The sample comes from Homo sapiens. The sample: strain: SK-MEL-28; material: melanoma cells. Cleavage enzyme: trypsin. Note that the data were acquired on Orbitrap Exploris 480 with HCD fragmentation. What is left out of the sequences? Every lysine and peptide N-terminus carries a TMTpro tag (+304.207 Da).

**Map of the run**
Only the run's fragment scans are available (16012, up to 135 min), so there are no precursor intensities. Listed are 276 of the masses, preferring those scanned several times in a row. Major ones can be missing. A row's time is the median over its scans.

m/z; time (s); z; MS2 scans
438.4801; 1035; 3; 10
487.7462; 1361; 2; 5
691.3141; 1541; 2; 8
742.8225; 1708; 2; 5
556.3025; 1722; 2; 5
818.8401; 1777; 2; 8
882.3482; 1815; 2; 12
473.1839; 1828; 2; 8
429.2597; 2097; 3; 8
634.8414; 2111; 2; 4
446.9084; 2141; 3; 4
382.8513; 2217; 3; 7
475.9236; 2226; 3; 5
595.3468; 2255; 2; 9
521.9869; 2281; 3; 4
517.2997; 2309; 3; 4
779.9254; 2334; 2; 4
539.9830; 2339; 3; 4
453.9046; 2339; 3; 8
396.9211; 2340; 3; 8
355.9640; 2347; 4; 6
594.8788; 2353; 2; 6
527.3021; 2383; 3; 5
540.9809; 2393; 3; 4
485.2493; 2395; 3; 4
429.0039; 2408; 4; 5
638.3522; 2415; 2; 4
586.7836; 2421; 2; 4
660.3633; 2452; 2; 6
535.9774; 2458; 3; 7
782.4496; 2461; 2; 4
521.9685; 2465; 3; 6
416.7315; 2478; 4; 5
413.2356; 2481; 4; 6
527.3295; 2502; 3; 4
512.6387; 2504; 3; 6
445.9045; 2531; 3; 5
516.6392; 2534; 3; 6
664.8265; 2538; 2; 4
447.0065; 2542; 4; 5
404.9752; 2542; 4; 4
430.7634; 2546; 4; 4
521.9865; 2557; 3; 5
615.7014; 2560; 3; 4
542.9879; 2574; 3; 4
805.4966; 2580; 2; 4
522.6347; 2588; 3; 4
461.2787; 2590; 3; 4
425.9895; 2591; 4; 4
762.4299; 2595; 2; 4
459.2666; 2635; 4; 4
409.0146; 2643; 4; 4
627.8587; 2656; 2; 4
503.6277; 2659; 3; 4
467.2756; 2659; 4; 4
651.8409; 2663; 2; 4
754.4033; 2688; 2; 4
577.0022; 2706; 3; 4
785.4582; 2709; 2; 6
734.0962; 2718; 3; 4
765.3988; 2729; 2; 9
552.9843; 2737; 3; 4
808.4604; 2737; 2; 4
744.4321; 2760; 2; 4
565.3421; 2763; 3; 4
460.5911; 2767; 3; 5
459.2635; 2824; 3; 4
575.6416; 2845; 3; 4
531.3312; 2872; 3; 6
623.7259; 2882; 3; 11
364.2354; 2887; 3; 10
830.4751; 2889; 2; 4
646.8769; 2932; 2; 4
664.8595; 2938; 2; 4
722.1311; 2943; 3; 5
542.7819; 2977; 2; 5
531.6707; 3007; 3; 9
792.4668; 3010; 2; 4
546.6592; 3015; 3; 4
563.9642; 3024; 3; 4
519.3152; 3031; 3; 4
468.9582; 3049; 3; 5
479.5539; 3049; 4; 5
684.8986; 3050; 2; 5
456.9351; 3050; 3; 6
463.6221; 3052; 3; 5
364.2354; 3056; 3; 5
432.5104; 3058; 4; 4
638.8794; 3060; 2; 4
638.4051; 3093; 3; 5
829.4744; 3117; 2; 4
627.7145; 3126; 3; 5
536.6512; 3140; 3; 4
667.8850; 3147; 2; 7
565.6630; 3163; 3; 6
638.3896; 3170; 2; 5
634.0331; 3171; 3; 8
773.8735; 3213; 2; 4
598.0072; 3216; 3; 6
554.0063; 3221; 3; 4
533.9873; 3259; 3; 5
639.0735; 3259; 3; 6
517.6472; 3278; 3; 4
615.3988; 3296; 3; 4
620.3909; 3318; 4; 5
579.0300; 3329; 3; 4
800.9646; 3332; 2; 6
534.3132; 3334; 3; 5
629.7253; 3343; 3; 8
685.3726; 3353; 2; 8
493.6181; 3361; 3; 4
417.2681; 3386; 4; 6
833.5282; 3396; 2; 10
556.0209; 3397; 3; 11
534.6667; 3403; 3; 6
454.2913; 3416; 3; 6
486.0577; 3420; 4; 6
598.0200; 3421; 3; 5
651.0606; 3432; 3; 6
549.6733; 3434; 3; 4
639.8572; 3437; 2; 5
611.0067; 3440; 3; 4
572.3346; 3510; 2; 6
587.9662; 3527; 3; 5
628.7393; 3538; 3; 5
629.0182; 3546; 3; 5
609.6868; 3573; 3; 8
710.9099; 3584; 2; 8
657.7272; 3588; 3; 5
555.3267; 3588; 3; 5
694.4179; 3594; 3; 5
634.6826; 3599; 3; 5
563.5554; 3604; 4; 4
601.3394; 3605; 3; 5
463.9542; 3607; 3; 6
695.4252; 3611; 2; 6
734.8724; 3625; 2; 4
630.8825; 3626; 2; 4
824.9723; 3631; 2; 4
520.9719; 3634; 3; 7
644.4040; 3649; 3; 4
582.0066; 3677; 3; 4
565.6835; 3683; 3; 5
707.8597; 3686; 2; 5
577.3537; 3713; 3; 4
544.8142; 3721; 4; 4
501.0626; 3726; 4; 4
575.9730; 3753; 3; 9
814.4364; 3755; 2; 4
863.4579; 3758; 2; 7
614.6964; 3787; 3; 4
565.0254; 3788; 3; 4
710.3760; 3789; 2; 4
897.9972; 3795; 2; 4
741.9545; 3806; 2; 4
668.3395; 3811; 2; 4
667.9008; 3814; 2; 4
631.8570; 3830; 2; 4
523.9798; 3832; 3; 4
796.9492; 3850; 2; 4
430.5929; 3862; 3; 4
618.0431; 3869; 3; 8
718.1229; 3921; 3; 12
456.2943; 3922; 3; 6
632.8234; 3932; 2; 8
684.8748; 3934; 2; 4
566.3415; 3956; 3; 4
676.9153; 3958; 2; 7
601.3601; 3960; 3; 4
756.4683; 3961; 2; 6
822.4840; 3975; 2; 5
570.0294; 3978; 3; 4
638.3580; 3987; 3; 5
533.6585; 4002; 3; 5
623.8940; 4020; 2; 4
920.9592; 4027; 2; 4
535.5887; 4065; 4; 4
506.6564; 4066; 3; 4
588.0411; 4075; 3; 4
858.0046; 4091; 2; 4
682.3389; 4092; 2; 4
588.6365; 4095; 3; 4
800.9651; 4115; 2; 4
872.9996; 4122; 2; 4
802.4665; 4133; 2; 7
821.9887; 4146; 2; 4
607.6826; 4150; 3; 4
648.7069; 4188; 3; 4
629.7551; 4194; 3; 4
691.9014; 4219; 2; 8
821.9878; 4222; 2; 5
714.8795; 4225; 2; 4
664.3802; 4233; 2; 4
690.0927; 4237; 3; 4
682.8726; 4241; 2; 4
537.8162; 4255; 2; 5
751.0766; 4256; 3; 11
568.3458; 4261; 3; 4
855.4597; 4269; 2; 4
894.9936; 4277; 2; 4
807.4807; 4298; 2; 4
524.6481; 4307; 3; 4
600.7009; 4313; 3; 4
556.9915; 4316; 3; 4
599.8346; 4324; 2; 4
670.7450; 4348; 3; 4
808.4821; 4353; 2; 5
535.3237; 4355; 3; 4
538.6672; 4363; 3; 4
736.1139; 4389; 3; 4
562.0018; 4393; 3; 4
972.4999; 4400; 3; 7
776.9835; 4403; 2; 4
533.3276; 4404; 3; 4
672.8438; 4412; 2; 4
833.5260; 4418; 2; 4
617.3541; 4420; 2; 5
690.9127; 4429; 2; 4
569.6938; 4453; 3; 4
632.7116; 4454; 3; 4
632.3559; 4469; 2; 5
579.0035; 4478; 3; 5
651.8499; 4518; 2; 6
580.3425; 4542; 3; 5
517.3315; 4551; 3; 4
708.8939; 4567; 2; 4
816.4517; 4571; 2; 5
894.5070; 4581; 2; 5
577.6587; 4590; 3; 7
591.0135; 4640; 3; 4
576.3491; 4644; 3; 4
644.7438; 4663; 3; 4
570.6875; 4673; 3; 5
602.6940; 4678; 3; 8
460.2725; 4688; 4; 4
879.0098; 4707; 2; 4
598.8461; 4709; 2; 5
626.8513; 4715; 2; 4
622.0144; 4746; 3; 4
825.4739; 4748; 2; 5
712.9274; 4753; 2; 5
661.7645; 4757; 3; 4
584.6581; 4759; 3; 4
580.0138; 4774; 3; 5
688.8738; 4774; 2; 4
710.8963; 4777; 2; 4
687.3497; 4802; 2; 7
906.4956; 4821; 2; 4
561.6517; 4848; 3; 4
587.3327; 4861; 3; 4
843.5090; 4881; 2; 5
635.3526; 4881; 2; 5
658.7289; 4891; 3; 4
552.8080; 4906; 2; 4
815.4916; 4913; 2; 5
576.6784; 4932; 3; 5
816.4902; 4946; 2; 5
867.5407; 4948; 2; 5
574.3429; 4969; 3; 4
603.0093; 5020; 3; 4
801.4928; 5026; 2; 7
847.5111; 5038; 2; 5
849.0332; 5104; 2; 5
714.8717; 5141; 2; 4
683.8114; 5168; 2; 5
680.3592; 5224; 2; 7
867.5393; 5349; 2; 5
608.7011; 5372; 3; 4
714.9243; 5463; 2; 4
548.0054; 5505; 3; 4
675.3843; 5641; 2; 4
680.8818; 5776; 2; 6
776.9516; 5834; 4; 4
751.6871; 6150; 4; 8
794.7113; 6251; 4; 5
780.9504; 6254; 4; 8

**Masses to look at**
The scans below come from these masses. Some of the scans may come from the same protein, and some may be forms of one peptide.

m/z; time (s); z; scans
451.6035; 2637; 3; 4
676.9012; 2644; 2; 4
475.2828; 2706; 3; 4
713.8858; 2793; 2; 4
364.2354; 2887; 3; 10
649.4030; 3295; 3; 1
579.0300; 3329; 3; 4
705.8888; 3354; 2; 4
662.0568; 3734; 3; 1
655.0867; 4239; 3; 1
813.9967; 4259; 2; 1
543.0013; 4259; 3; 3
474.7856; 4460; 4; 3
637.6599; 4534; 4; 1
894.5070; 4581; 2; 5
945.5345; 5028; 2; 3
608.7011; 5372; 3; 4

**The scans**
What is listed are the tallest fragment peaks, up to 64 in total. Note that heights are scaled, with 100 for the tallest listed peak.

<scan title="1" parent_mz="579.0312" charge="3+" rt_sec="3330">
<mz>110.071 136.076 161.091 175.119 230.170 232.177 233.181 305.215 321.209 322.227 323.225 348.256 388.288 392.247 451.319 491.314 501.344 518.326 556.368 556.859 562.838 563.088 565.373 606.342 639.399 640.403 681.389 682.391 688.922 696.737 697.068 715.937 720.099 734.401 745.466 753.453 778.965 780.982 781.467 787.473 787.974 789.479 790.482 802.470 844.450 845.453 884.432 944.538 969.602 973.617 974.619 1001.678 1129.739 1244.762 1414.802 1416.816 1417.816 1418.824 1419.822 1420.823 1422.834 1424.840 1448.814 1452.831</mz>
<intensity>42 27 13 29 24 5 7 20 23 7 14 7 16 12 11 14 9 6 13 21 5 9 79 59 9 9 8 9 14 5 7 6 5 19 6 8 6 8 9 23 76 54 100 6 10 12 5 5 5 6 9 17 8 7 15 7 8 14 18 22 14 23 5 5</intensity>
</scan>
Sequence: SVDQPLKIAR (confident)
From: F-actin-capping protein subunit beta (CAPZB, P47756)
Matched peaks: {"y1": 175.119, "intact tag": 305.215, "b1": 392.247, "b2": 491.314, "y6++": 501.344, "y7-NH3++": 556.859, "y7++": 565.373, "b3": 606.342, "b7++": 688.922, "b4": 734.401, "b8++": 745.466, "b9++": 780.982, "b6": 944.538, "y6": 1001.678, "y7": 1129.739, "y8": 1244.762}

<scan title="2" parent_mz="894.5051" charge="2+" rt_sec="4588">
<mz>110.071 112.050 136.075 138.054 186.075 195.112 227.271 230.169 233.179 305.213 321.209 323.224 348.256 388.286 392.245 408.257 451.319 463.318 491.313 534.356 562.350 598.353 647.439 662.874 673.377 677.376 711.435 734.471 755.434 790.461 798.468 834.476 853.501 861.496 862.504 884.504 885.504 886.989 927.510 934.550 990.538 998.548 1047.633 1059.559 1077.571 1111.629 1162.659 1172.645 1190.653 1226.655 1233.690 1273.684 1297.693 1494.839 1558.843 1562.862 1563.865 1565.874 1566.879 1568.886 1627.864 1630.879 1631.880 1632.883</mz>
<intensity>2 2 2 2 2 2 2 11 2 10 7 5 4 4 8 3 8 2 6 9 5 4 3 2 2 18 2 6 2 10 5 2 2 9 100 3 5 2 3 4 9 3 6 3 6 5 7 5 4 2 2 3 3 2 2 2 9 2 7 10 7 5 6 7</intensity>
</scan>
Sequence: SVADLAESIM(+15.99)K (confident)
From: L-lactate dehydrogenase A chain (LDHA, P00338)
Matched peaks: {"intact tag": 305.213, "b1": 392.245, "y1": 451.319, "a2": 463.318, "b2": 491.313, "a3": 534.356, "b3": 562.350, "y2": 598.353, "y3-CH4SO": 647.439, "b4": 677.376, "y3": 711.435, "y4-CH4SO": 734.471, "b5": 790.461, "y4": 798.468, "b6": 861.496, "parent-CH4SO++": 862.504, "parent-H2O++": 885.504, "y5": 927.510, "y6-CH4SO": 934.550, "b7": 990.538, "y6": 998.548, "y7-CH4SO": 1047.633, "b8-H2O": 1059.559, "b8": 1077.571, "y7": 1111.629, "a9": 1162.659, "b9-H2O": 1172.645, "b9": 1190.653, "y8": 1226.655, "y9-CH4SO": 1233.690, "b10-CH4SO": 1273.684, "y9": 1297.693}

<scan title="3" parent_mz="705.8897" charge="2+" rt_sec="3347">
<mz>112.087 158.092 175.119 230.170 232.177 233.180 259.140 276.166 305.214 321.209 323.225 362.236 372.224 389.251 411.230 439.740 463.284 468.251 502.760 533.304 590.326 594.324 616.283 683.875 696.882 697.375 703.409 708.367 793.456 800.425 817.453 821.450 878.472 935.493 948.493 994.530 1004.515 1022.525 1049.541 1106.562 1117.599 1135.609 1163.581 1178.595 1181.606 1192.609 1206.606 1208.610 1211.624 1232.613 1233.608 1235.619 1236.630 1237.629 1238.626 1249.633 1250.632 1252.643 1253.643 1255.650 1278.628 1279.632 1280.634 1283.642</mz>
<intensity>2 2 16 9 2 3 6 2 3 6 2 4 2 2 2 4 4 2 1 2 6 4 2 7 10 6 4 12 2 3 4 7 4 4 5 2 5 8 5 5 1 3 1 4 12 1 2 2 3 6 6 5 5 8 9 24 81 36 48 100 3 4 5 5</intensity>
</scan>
Sequence: GTMNLGGSLTR (confident)
From: F-actin-capping protein subunit beta (CAPZB, P47756)
Matched peaks: {"imm(R-NH3)": 112.087, "y1-NH3": 158.092, "y1": 175.119, "y2-NH3": 259.140, "y2": 276.166, "intact tag": 305.214, "b1": 362.236, "y3-NH3": 372.224, "y3": 389.251, "b2": 463.284, "y5": 533.304, "y6": 590.326, "b3": 594.324, "parent-H2O++": 696.882, "parent-NH3++": 697.375, "y7": 703.409, "b4": 708.367, "a5": 793.456, "y8-NH3": 800.425, "y8": 817.453, "b5": 821.450, "b6": 878.472, "b7": 935.493, "y9": 948.493, "a8": 994.530, "b8-H2O": 1004.515, "b8": 1022.525, "y10": 1049.541, "b9-H2O": 1117.599, "b9": 1135.609}

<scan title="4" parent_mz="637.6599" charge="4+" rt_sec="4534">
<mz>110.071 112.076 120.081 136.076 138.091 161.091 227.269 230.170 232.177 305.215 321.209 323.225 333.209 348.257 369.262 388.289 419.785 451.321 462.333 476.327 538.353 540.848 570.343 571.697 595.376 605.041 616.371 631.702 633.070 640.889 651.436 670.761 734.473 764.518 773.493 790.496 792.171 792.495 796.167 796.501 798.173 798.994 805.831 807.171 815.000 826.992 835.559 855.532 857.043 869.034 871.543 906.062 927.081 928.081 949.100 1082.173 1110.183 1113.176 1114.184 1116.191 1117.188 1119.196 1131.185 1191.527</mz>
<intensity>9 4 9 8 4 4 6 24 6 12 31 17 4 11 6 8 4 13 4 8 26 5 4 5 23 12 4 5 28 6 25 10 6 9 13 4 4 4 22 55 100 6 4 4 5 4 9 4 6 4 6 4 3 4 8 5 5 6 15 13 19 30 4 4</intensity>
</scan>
Sequence: KTIEEAKAIISK (confident)
From: Cilia- and flagella-associated protein 298 (CFAP298, P57076)
Matched peaks: {"intact tag": 305.215, "b1++": 369.262, "b2++": 419.785, "y1": 451.321, "b3++": 476.327, "y2": 538.353, "b4++": 540.848, "b7+++": 571.697, "b8+++": 595.376, "b9+++": 633.070, "b6++": 640.889, "y3": 651.436, "b10+++": 670.761, "y8++": 734.473, "y4": 764.518, "y9++": 798.994, "y5": 835.559, "y10++": 855.532, "b7++": 857.043, "y11++": 906.062, "b9++": 949.100}

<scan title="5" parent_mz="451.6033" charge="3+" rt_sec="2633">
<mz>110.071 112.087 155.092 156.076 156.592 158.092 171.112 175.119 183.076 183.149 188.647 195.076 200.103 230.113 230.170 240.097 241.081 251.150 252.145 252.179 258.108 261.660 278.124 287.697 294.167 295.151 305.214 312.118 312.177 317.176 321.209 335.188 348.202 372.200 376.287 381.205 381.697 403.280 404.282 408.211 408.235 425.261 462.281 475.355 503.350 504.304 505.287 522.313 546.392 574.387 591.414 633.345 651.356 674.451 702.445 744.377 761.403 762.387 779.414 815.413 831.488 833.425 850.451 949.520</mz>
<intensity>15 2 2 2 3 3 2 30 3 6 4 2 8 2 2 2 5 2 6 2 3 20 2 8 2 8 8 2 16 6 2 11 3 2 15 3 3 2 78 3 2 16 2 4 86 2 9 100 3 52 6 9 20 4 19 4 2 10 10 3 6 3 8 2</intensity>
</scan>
Sequence: VVAQEPLHR (confident)
From: 116 kDa U5 small nuclear ribonucleoprotein component (EFTUD2, Q15029)
Matched peaks: {"imm(H)": 110.071, "imm(R-NH3)": 112.087, "y2++": 156.592, "y1-NH3": 158.092, "internal VA": 171.112, "y1": 175.119, "internal AQ": 200.103, "internal QE-CO": 230.113, "internal QE-H2O": 240.097, "internal LH": 251.150, "internal QE": 258.108, "y4++": 261.660, "y2-H2O": 294.167, "y2-NH3": 295.151, "intact tag": 305.214, "y2": 312.177, "y5-H2O++": 317.176, "internal PLH": 348.202, "a1": 376.287, "y6-H2O++": 381.205, "y6-NH3++": 381.697, "b1": 404.282, "y3-NH3": 408.235, "y3": 425.261, "a2": 475.355, "b2": 503.350, "y4-H2O": 504.304, "y4-NH3": 505.287, "y4": 522.313, "a3": 546.392, "b3": 574.387, "y5-H2O": 633.345, "y5": 651.356, "a4": 674.451, "b4": 702.445, "y6-H2O": 761.403, "y6-NH3": 762.387, "y6": 779.414, "b5": 831.488, "y7-NH3": 833.425, "y7": 850.451, "y8": 949.520}

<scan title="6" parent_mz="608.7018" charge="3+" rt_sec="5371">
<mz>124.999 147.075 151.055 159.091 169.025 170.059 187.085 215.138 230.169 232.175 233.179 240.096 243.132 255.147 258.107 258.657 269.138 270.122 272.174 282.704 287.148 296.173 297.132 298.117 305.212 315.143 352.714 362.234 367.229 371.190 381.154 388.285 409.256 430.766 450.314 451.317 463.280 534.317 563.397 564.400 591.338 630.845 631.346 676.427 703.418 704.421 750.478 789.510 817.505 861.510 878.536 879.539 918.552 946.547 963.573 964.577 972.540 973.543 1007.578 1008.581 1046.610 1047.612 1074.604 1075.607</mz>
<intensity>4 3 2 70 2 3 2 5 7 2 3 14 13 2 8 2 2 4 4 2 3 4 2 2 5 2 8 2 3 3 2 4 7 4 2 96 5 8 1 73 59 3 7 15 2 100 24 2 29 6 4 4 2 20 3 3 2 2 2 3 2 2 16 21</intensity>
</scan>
Sequence: GTAGLLEQWLK (confident)
From: Abasic site processing protein HMCES (HMCES, Q96FZ2)
Matched peaks: {"imm(W)": 159.091, "internal LE-CO": 215.138, "internal EQ-H2O": 240.096, "internal LE": 243.132, "internal EQ": 258.107, "y2++": 282.704, "internal QW-CO": 287.148, "intact tag": 305.212, "internal QW": 315.143, "b1": 362.234, "y3-NH3++": 367.229, "internal LEQ": 371.190, "y1": 451.317, "b2": 463.280, "b3": 534.317, "y2": 564.400, "b4": 591.338, "a5": 676.427, "b5": 704.421, "y3": 750.478, "a6": 789.510, "b6": 817.505, "y4-NH3": 861.510, "y4": 878.536, "y4 13C": 879.539, "a7": 918.552, "b7": 946.547, "y5": 1007.578, "a8": 1046.610, "a8 13C": 1047.612, "b8": 1074.604, "b8 13C": 1075.607}

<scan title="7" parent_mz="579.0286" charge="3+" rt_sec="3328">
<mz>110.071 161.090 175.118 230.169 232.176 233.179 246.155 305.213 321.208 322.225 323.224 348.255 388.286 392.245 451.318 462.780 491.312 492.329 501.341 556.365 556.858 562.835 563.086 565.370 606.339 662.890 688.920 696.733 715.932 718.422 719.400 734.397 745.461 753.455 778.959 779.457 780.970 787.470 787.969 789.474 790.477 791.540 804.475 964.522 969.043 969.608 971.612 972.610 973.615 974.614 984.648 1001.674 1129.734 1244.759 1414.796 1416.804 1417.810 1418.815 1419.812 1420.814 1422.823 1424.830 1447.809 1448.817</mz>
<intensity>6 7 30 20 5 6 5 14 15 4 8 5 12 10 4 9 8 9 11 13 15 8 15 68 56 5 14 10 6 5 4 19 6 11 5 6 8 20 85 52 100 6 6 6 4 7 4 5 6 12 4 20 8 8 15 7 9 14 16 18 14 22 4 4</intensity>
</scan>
The same precursor as scan 1 and at about the same time. The peaks in common include scan 1's b7++, b8++, y1, y6, y6++, y7, y7++ and y8.
Sequence: SVDQPLKIAR (confident)
From: F-actin-capping protein subunit beta (CAPZB, P47756)
Matched peaks: {"y1": 175.118, "y2": 246.155, "intact tag": 305.213, "b1": 392.245, "b2": 491.312, "y6++": 501.341, "y7-NH3++": 556.858, "y7++": 565.370, "b3": 606.339, "b7++": 688.920, "b4": 734.397, "b8++": 745.461, "y4": 791.540, "y6-NH3": 984.648, "y6": 1001.674, "y7": 1129.734, "y8": 1244.759}

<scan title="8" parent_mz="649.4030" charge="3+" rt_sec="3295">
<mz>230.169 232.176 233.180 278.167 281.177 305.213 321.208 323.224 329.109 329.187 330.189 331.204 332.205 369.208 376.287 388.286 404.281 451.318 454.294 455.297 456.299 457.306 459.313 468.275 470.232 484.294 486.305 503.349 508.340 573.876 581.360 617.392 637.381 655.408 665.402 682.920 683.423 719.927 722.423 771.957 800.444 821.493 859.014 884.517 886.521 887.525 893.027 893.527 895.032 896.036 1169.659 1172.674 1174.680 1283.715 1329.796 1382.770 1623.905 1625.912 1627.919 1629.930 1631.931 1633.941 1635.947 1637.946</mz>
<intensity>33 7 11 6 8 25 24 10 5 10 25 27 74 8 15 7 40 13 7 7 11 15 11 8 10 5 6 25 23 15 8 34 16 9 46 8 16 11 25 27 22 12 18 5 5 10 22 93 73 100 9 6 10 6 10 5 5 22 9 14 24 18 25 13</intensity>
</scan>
Sequence: VVNPKYEGK (confident)
From: Integrin beta-1 (ITGB1, P05556)
Matched peaks: {"intact tag": 305.213, "a1": 376.287, "b1": 404.281, "y1": 451.318, "b2": 503.349, "y2": 508.340, "b5++": 573.876, "b3": 617.392, "y3": 637.381, "b6++": 655.408, "y6++": 665.402, "b7++": 719.927, "y7++": 722.423, "y8++": 771.957, "y4": 800.444, "y6": 1329.796}

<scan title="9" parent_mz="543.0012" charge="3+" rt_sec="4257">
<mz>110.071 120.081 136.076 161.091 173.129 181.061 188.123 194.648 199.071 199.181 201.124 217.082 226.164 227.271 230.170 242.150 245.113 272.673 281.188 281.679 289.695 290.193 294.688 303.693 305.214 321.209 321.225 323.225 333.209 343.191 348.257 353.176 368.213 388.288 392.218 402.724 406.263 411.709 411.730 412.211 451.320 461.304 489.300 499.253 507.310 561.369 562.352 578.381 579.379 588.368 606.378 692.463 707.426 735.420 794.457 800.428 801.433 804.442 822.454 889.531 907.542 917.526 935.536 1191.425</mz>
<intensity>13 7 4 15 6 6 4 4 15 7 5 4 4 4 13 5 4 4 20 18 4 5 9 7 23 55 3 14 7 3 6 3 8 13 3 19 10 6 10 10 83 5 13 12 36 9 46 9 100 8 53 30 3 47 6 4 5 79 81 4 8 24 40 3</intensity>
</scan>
Sequence: TTVESLIQK (confident)
From: F-BAR domain only protein 2 (FCHO2, Q0JRZ9)
Matched peaks: {"internal TV-CO": 173.129, "internal ES-H2O": 199.071, "internal TV": 201.124, "internal ES": 217.082, "y1++": 226.164, "internal IQ": 242.150, "y2-NH3++": 281.679, "y2++": 290.193, "intact tag": 305.214, "b1": 406.263, "y1": 451.320, "b2-H2O": 489.300, "b2": 507.310, "y2-H2O": 561.369, "y2-NH3": 562.352, "a3": 578.381, "y2": 579.379, "b3-H2O": 588.368, "b3": 606.378, "y3": 692.463, "a4": 707.426, "b4": 735.420, "a5": 794.457, "b5-H2O": 804.442, "b5": 822.454, "a6": 907.542, "b6-H2O": 917.526, "b6": 935.536}

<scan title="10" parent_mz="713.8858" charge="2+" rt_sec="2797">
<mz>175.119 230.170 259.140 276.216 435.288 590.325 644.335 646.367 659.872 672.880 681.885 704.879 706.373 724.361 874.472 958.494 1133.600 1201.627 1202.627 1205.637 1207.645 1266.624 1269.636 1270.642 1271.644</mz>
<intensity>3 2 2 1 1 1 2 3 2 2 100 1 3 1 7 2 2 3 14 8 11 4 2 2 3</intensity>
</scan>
Relative to scan 3, this peptide measures about 15.99 Da heavier. Recurring here: scan 3's y1 and y6. Moved by the same mass: scan 3's b4 to 724.361.
Sequence: GTM(+15.99)NLGGSLTR (fairly confident)
From: F-actin-capping protein subunit beta (CAPZB, P47756)
Matched peaks: {"y1": 175.119, "y2-NH3": 259.140, "a2": 435.288, "y6": 590.325, "parent-CH4SO++": 681.885, "parent-H2O++": 704.879, "b4": 724.361, "b9-H2O": 1133.600}

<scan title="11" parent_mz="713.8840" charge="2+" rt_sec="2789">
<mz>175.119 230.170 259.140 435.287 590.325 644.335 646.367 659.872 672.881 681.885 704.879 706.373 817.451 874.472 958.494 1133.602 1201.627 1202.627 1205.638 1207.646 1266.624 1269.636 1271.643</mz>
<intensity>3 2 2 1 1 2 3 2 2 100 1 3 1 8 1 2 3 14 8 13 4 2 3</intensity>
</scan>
Relative to scan 3, this peptide measures about 15.99 Da heavier. Shared peaks include scan 3's y1, y6 and y8.
Sequence: GTM(+15.99)NLGGSLTR (fairly confident)
From: F-actin-capping protein subunit beta (CAPZB, P47756)
Matched peaks: {"y1": 175.119, "y2-NH3": 259.140, "a2": 435.287, "y6": 590.325, "parent-CH4SO++": 681.885, "parent-H2O++": 704.879, "y8": 817.451, "b9-H2O": 1133.602}

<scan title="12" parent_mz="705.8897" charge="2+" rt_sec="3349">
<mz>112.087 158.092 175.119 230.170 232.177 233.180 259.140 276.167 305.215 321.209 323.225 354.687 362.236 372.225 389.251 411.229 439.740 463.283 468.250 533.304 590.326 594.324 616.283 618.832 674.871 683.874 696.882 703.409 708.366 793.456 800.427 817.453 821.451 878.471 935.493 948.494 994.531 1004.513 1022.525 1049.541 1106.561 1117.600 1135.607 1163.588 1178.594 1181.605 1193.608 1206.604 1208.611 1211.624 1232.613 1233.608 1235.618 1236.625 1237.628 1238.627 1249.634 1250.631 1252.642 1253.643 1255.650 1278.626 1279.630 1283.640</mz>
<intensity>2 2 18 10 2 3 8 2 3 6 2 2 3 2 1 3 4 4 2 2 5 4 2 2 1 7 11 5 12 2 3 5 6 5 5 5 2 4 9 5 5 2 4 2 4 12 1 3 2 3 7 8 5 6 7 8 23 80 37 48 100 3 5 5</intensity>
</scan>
The same precursor as scan 3 and at about the same time. The peaks in common include scan 3's y2, y3, y5, y6, y7, y8, y9 and y10.
Sequence: GTMNLGGSLTR (confident)
From: F-actin-capping protein subunit beta (CAPZB, P47756)
Matched peaks: {"imm(R-NH3)": 112.087, "y1-NH3": 158.092, "y1": 175.119, "y2-NH3": 259.140, "y2": 276.167, "intact tag": 305.215, "b1": 362.236, "y3-NH3": 372.225, "y3": 389.251, "b2": 463.283, "y5": 533.304, "y6": 590.326, "b3": 594.324, "parent-H2O++": 696.882, "y7": 703.409, "b4": 708.366, "a5": 793.456, "y8-NH3": 800.427, "y8": 817.453, "b5": 821.451, "b6": 878.471, "b7": 935.493, "y9": 948.494, "a8": 994.531, "b8-H2O": 1004.513, "b8": 1022.525, "y10": 1049.541, "b9-H2O": 1117.600, "b9": 1135.607}

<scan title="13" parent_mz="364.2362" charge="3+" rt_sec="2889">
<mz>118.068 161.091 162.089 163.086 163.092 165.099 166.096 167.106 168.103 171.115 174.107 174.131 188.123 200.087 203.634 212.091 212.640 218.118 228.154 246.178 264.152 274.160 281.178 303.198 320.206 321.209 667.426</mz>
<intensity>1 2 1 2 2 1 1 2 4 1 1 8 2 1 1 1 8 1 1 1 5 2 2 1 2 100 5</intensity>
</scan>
Sequence: no confident match

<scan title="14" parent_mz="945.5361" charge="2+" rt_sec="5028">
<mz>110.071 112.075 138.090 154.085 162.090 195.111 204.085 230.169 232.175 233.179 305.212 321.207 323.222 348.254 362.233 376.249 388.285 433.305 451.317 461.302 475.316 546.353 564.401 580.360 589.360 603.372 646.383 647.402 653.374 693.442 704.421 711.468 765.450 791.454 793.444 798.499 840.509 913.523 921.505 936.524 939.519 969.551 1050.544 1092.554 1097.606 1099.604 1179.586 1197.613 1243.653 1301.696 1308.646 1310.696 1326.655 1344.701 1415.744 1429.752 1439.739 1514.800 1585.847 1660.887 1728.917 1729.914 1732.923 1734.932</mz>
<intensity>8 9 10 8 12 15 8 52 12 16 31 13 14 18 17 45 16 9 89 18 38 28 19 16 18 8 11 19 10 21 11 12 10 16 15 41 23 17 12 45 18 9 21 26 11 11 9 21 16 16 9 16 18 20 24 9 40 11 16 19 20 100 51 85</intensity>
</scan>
Sequence: GVQGFQEFLEK (confident)
From: Constitutive coactivator of PPAR-gamma-like protein 2 (FAM120C, Q9NX05)
Matched peaks: {"intact tag": 305.212, "b1": 362.233, "a2": 433.305, "y1": 451.317, "b2": 461.302, "y2": 580.360, "b3": 589.360, "b4": 646.383, "y3": 693.442, "a5": 765.450, "b5": 793.444, "y4": 840.509, "b6": 921.505, "parent-H2O++": 936.524, "y5": 969.551, "b7": 1050.544, "y6": 1097.606, "b8": 1197.613, "y8": 1301.696, "b9": 1310.696, "y9": 1429.752, "b10": 1439.739}

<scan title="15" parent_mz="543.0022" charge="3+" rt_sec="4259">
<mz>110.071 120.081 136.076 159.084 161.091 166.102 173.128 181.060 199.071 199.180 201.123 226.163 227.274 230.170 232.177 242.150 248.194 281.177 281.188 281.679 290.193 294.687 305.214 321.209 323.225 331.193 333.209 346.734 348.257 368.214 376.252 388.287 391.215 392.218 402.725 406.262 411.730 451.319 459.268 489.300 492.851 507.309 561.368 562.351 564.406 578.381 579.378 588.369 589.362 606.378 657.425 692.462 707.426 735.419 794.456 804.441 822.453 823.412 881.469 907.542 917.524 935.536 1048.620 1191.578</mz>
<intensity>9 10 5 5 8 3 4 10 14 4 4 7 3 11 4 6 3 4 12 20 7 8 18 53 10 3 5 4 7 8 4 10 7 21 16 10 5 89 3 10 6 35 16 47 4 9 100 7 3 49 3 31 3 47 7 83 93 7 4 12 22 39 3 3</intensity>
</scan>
Same precursor as scan 9 and at about the same time. The peaks in common include that scan's b4, b5, b6, y1, y1++, y2, y2++ and y3.
Sequence: TTVESLIQK (confident)
From: F-BAR domain only protein 2 (FCHO2, Q0JRZ9)
Matched peaks: {"internal TV-CO": 173.128, "internal TV": 201.123, "y1++": 226.163, "internal IQ": 242.150, "y2-NH3++": 281.679, "y2++": 290.193, "intact tag": 305.214, "y3++": 346.734, "b1": 406.262, "y1": 451.319, "b2-H2O": 489.300, "b2": 507.309, "y2-H2O": 561.368, "y2-NH3": 562.351, "a3": 578.381, "y2": 579.378, "b3-H2O": 588.369, "b3": 606.378, "y3": 692.462, "a4": 707.426, "b4": 735.419, "a5": 794.456, "b5-H2O": 804.441, "b5": 822.453, "a6": 907.542, "b6-H2O": 917.524, "b6": 935.536, "b7": 1048.620}

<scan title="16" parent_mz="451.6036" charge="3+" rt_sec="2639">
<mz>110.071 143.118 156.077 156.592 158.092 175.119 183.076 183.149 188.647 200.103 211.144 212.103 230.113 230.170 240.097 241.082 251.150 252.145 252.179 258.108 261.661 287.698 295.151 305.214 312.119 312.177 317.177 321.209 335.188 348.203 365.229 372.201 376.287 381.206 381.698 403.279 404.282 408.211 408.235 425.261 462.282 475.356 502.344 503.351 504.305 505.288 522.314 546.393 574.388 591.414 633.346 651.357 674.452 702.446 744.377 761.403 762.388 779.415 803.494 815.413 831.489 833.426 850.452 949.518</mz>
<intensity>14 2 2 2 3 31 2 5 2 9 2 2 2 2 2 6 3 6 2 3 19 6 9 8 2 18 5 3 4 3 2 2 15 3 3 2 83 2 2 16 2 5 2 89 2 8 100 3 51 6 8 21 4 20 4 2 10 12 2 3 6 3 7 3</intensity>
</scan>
Same precursor as scan 5 and at about the same time. The peaks in common include that scan's y2++, y3, y4, y4++, y5, y6, y7 and y8.
Sequence: VVAQEPLHR (confident)
From: 116 kDa U5 small nuclear ribonucleoprotein component (EFTUD2, Q15029)
Matched peaks: {"imm(H)": 110.071, "y2++": 156.592, "y1-NH3": 158.092, "y1": 175.119, "internal PL-CO": 183.149, "internal AQ": 200.103, "internal PL": 211.144, "internal QE-CO": 230.113, "internal QE-H2O": 240.097, "internal LH": 251.150, "internal QE": 258.108, "y4++": 261.661, "y2-NH3": 295.151, "intact tag": 305.214, "y2": 312.177, "y5-H2O++": 317.177, "internal PLH": 348.203, "a1": 376.287, "y6-H2O++": 381.206, "y6-NH3++": 381.698, "b1": 404.282, "y3-NH3": 408.235, "y3": 425.261, "a2": 475.356, "b2": 503.351, "y4-H2O": 504.305, "y4-NH3": 505.288, "y4": 522.314, "a3": 546.393, "b3": 574.388, "y5-H2O": 633.346, "y5": 651.357, "a4": 674.452, "b4": 702.446, "y6-H2O": 761.403, "y6-NH3": 762.388, "y6": 779.415, "a5": 803.494, "b5": 831.489, "y7-NH3": 833.426, "y7": 850.452, "y8": 949.518}

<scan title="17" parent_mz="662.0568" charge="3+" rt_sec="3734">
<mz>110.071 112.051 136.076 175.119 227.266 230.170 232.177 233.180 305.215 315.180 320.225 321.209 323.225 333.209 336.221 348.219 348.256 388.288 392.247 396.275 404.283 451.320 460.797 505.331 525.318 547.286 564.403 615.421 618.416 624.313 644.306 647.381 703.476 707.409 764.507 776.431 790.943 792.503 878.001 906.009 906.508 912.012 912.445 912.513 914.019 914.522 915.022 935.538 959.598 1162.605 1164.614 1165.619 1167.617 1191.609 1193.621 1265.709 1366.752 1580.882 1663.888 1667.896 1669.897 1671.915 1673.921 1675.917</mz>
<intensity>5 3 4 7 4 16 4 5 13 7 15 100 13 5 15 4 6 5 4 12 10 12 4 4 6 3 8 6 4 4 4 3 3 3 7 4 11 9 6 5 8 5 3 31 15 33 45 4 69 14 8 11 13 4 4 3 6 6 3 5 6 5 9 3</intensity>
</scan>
Sequence: VTLTSEEEARLK (fairly confident)
From: L-lactate dehydrogenase A chain (LDHA, P00338)
Matched peaks: {"intact tag": 305.215, "y4++": 396.275, "b1": 404.283, "y1": 451.320, "y5++": 460.797, "b2": 505.331, "y6++": 525.318, "y2": 564.403, "b3": 618.416, "y3-NH3": 703.476, "y11++": 790.943, "b6": 935.538, "b8": 1193.621, "y8": 1265.709, "y9": 1366.752, "y11": 1580.882}

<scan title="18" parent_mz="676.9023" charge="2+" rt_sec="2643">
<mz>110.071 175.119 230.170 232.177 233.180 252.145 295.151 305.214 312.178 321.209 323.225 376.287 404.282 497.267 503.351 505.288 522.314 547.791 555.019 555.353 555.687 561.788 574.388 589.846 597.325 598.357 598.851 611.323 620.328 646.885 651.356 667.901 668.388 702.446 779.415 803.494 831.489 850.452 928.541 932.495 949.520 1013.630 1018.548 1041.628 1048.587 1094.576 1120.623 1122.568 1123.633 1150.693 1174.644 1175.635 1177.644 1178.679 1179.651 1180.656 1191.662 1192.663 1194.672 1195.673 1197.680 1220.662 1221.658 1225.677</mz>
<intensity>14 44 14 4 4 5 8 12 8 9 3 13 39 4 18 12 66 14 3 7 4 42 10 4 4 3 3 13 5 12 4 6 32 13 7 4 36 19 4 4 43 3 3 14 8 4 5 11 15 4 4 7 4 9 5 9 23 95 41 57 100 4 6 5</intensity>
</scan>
Same neutral mass as scan 16, in a different charge state and at about the same time. The peaks in common include scan 16's b5, y1, y2, y4, y5, y6, y7 and y8.
Sequence: VVAQEPLHR (confident)
From: 116 kDa U5 small nuclear ribonucleoprotein component (EFTUD2, Q15029)
Matched peaks: {"imm(H)": 110.071, "y1": 175.119, "y2-NH3": 295.151, "intact tag": 305.214, "y2": 312.178, "a1": 376.287, "b1": 404.282, "b2": 503.351, "y4-NH3": 505.288, "y4": 522.314, "b3": 574.388, "b8++": 589.846, "y5": 651.356, "parent-H2O++": 667.901, "parent-NH3++": 668.388, "b4": 702.446, "y6": 779.415, "a5": 803.494, "b5": 831.489, "y7": 850.452, "b6": 928.541, "y8-NH3": 932.495, "y8": 949.520, "a7": 1013.630, "b7": 1041.628, "a8": 1150.693, "b8": 1178.679}

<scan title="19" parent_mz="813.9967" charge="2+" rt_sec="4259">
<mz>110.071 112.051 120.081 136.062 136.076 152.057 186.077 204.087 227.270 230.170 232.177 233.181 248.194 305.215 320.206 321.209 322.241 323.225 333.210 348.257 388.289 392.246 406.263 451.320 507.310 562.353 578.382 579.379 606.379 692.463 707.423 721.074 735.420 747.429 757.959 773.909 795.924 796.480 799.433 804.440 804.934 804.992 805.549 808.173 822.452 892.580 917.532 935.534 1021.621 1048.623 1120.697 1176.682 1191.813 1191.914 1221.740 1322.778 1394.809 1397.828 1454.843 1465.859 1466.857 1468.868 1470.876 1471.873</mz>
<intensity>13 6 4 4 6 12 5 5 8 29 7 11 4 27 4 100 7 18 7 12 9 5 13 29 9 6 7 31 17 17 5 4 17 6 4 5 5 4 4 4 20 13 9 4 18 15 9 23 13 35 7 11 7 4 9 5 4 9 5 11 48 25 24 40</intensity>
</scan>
Same neutral mass as scan 9, in a different charge state and at about the same time. The peaks in common include scan 9's b2, b3, b4, b5, b6, y1, y2 and y3.
Sequence: TTVESLIQK (confident)
From: F-BAR domain only protein 2 (FCHO2, Q0JRZ9)
Matched peaks: {"intact tag": 305.215, "b1": 406.263, "y1": 451.320, "b2": 507.310, "y2-NH3": 562.353, "a3": 578.382, "y2": 579.379, "b3": 606.379, "y3": 692.463, "a4": 707.423, "b4": 735.420, "b5-H2O": 804.440, "parent-H2O++": 804.992, "y4": 805.549, "b5": 822.452, "y5": 892.580, "b6-H2O": 917.532, "b6": 935.534, "y6": 1021.621, "b7": 1048.623, "y7": 1120.697, "b8": 1176.682, "y8": 1221.740}

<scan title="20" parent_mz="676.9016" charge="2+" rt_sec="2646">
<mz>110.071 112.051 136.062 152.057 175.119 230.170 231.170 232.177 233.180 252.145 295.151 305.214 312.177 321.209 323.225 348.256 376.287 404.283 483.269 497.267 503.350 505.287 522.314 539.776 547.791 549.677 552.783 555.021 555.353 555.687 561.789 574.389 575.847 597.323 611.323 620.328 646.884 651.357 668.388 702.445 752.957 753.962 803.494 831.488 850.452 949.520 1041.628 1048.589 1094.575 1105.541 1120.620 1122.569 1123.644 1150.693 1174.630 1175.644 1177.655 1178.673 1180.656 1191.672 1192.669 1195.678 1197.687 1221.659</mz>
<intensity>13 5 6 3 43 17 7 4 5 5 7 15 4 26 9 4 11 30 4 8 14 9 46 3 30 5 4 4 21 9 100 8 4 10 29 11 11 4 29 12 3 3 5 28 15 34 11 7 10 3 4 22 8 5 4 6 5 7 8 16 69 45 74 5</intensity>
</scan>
The same neutral mass as scan 16, in a different charge state and at about the same time. Recurring here: scan 16's b4, b5, y1, y2, y4, y5, y7 and y8.
Sequence: VVAQEPLHR (confident)
From: 116 kDa U5 small nuclear ribonucleoprotein component (EFTUD2, Q15029)
Matched peaks: {"imm(H)": 110.071, "y1": 175.119, "y2-NH3": 295.151, "intact tag": 305.214, "y2": 312.177, "a1": 376.287, "b1": 404.283, "b2": 503.350, "y4-NH3": 505.287, "y4": 522.314, "b3": 574.389, "y5": 651.357, "parent-NH3++": 668.388, "b4": 702.445, "a5": 803.494, "b5": 831.488, "y7": 850.452, "y8": 949.520, "b7": 1041.628, "a8": 1150.693, "b8": 1178.673}

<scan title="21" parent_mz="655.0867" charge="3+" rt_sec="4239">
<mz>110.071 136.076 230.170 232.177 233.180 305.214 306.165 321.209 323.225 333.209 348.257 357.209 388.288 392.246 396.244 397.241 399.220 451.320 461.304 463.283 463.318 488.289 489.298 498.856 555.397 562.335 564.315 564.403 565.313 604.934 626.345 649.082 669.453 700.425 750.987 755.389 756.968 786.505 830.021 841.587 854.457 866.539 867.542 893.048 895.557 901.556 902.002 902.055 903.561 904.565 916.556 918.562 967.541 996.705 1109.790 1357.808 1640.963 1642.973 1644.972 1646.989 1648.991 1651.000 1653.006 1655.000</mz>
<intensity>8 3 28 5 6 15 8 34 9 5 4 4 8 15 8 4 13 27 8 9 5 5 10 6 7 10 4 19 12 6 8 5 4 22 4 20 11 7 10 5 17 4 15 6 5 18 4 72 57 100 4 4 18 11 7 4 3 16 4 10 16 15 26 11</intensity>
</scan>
Sequence: SAYEVIKLK (confident)
From: L-lactate dehydrogenase A chain (LDHA, P00338) (or a close relative)
Matched peaks: {"imm(Y)": 136.076, "intact tag": 305.214, "b1": 392.246, "y1": 451.320, "b2": 463.283, "y3++": 498.856, "y4++": 555.397, "y2": 564.403, "y5++": 604.934, "b3": 626.345, "parent-H2O+++": 649.082, "y6++": 669.453, "b7++": 700.425, "y7++": 750.987, "b4": 755.389, "b8++": 756.968, "y8++": 786.505, "b5": 854.457, "b6": 967.541, "y3": 996.705, "y4": 1109.790}

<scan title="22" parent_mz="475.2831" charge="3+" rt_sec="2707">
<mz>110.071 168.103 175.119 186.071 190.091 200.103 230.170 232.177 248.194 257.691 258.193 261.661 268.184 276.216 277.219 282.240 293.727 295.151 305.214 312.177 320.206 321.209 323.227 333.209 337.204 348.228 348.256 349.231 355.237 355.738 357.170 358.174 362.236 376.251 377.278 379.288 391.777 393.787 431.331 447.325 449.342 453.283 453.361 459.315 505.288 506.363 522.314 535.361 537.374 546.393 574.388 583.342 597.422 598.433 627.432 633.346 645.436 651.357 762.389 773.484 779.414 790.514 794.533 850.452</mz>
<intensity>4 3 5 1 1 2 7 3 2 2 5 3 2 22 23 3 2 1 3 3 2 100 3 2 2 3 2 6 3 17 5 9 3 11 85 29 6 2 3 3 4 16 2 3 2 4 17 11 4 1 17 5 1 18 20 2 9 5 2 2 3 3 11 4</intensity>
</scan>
Against scan 18, this peptide measures about 71.04 Da heavier. The peaks in common include scan 18's y1, y2, y4, y5, y6 and y7. Moved by the same mass: that scan's b2 to 574.388 (b3 here), b4 to 773.484 (b5 here).
Sequence: AVVAQEPLHR (confident)
From: 116 kDa U5 small nuclear ribonucleoprotein component (EFTUD2, Q15029)
Matched peaks: {"imm(H)": 110.071, "y1": 175.119, "y4++": 261.661, "y2-NH3": 295.151, "intact tag": 305.214, "y2": 312.177, "a1": 348.256, "b1": 376.251, "a2": 447.325, "y4-NH3": 505.288, "y4": 522.314, "a3": 546.393, "b3": 574.388, "y5-H2O": 633.346, "y5": 651.357, "y6-NH3": 762.389, "b5": 773.484, "y6": 779.414, "y7": 850.452}

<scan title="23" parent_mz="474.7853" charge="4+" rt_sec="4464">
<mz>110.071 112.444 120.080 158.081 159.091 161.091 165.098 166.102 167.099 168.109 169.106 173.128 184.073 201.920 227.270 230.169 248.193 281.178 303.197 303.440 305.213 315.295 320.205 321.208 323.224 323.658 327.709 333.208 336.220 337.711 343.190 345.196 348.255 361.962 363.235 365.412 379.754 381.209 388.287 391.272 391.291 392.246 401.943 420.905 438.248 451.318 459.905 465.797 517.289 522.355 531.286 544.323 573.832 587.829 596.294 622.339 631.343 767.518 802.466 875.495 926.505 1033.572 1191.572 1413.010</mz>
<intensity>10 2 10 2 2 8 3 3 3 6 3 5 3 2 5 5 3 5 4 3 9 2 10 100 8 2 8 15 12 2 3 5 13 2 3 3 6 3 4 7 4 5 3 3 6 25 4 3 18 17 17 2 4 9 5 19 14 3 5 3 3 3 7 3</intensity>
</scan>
Sequence: unknown

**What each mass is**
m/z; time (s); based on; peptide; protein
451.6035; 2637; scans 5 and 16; VVAQEPLHR; EFTUD2
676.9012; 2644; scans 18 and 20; VVAQEPLHR; EFTUD2
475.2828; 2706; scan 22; AVVAQEPLHR; EFTUD2
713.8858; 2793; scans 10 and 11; GTM(+15.99)NLGGSLTR; CAPZB
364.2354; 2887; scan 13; not assigned; -
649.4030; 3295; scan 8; VVNPKYEGK; ITGB1
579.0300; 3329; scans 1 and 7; SVDQPLKIAR; CAPZB
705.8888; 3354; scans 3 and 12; GTMNLGGSLTR; CAPZB
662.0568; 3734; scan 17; VTLTSEEEARLK; LDHA
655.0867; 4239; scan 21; SAYEVIKLK; LDHA (or a close relative)
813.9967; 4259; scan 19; TTVESLIQK; FCHO2
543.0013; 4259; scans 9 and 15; TTVESLIQK; FCHO2
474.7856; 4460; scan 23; not assigned; -
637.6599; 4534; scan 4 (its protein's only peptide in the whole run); KTIEEAKAIISK; CFAP298 (rests on one peptide)
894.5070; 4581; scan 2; SVADLAESIM(+15.99)K; LDHA
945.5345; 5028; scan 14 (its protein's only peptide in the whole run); GVQGFQEFLEK; FAM120C (rests on one peptide)
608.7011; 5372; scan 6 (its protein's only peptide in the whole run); GTAGLLEQWLK; HMCES (rests on one peptide)

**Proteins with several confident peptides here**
- Scans 1, 3, 7, 10, 11 and 12: 2 peptides of F-actin-capping protein subunit beta (CAPZB, P47756). These scans cover residues 42-51 and 185-195 of its 272 residues.
- Scans 2, 17 and 21: 3 peptides of L-lactate dehydrogenase A chain (LDHA, P00338). These scans cover residues 237-245, 255-265 and 306-317 of its 332 residues. 1 of the peptides could also come from a close relative.
- Scans 5, 16, 18, 20 and 22: 2 peptides of 116 kDa U5 small nuclear ribonucleoprotein component (EFTUD2, Q15029). These scans cover residues 794-803 of its 972 residues.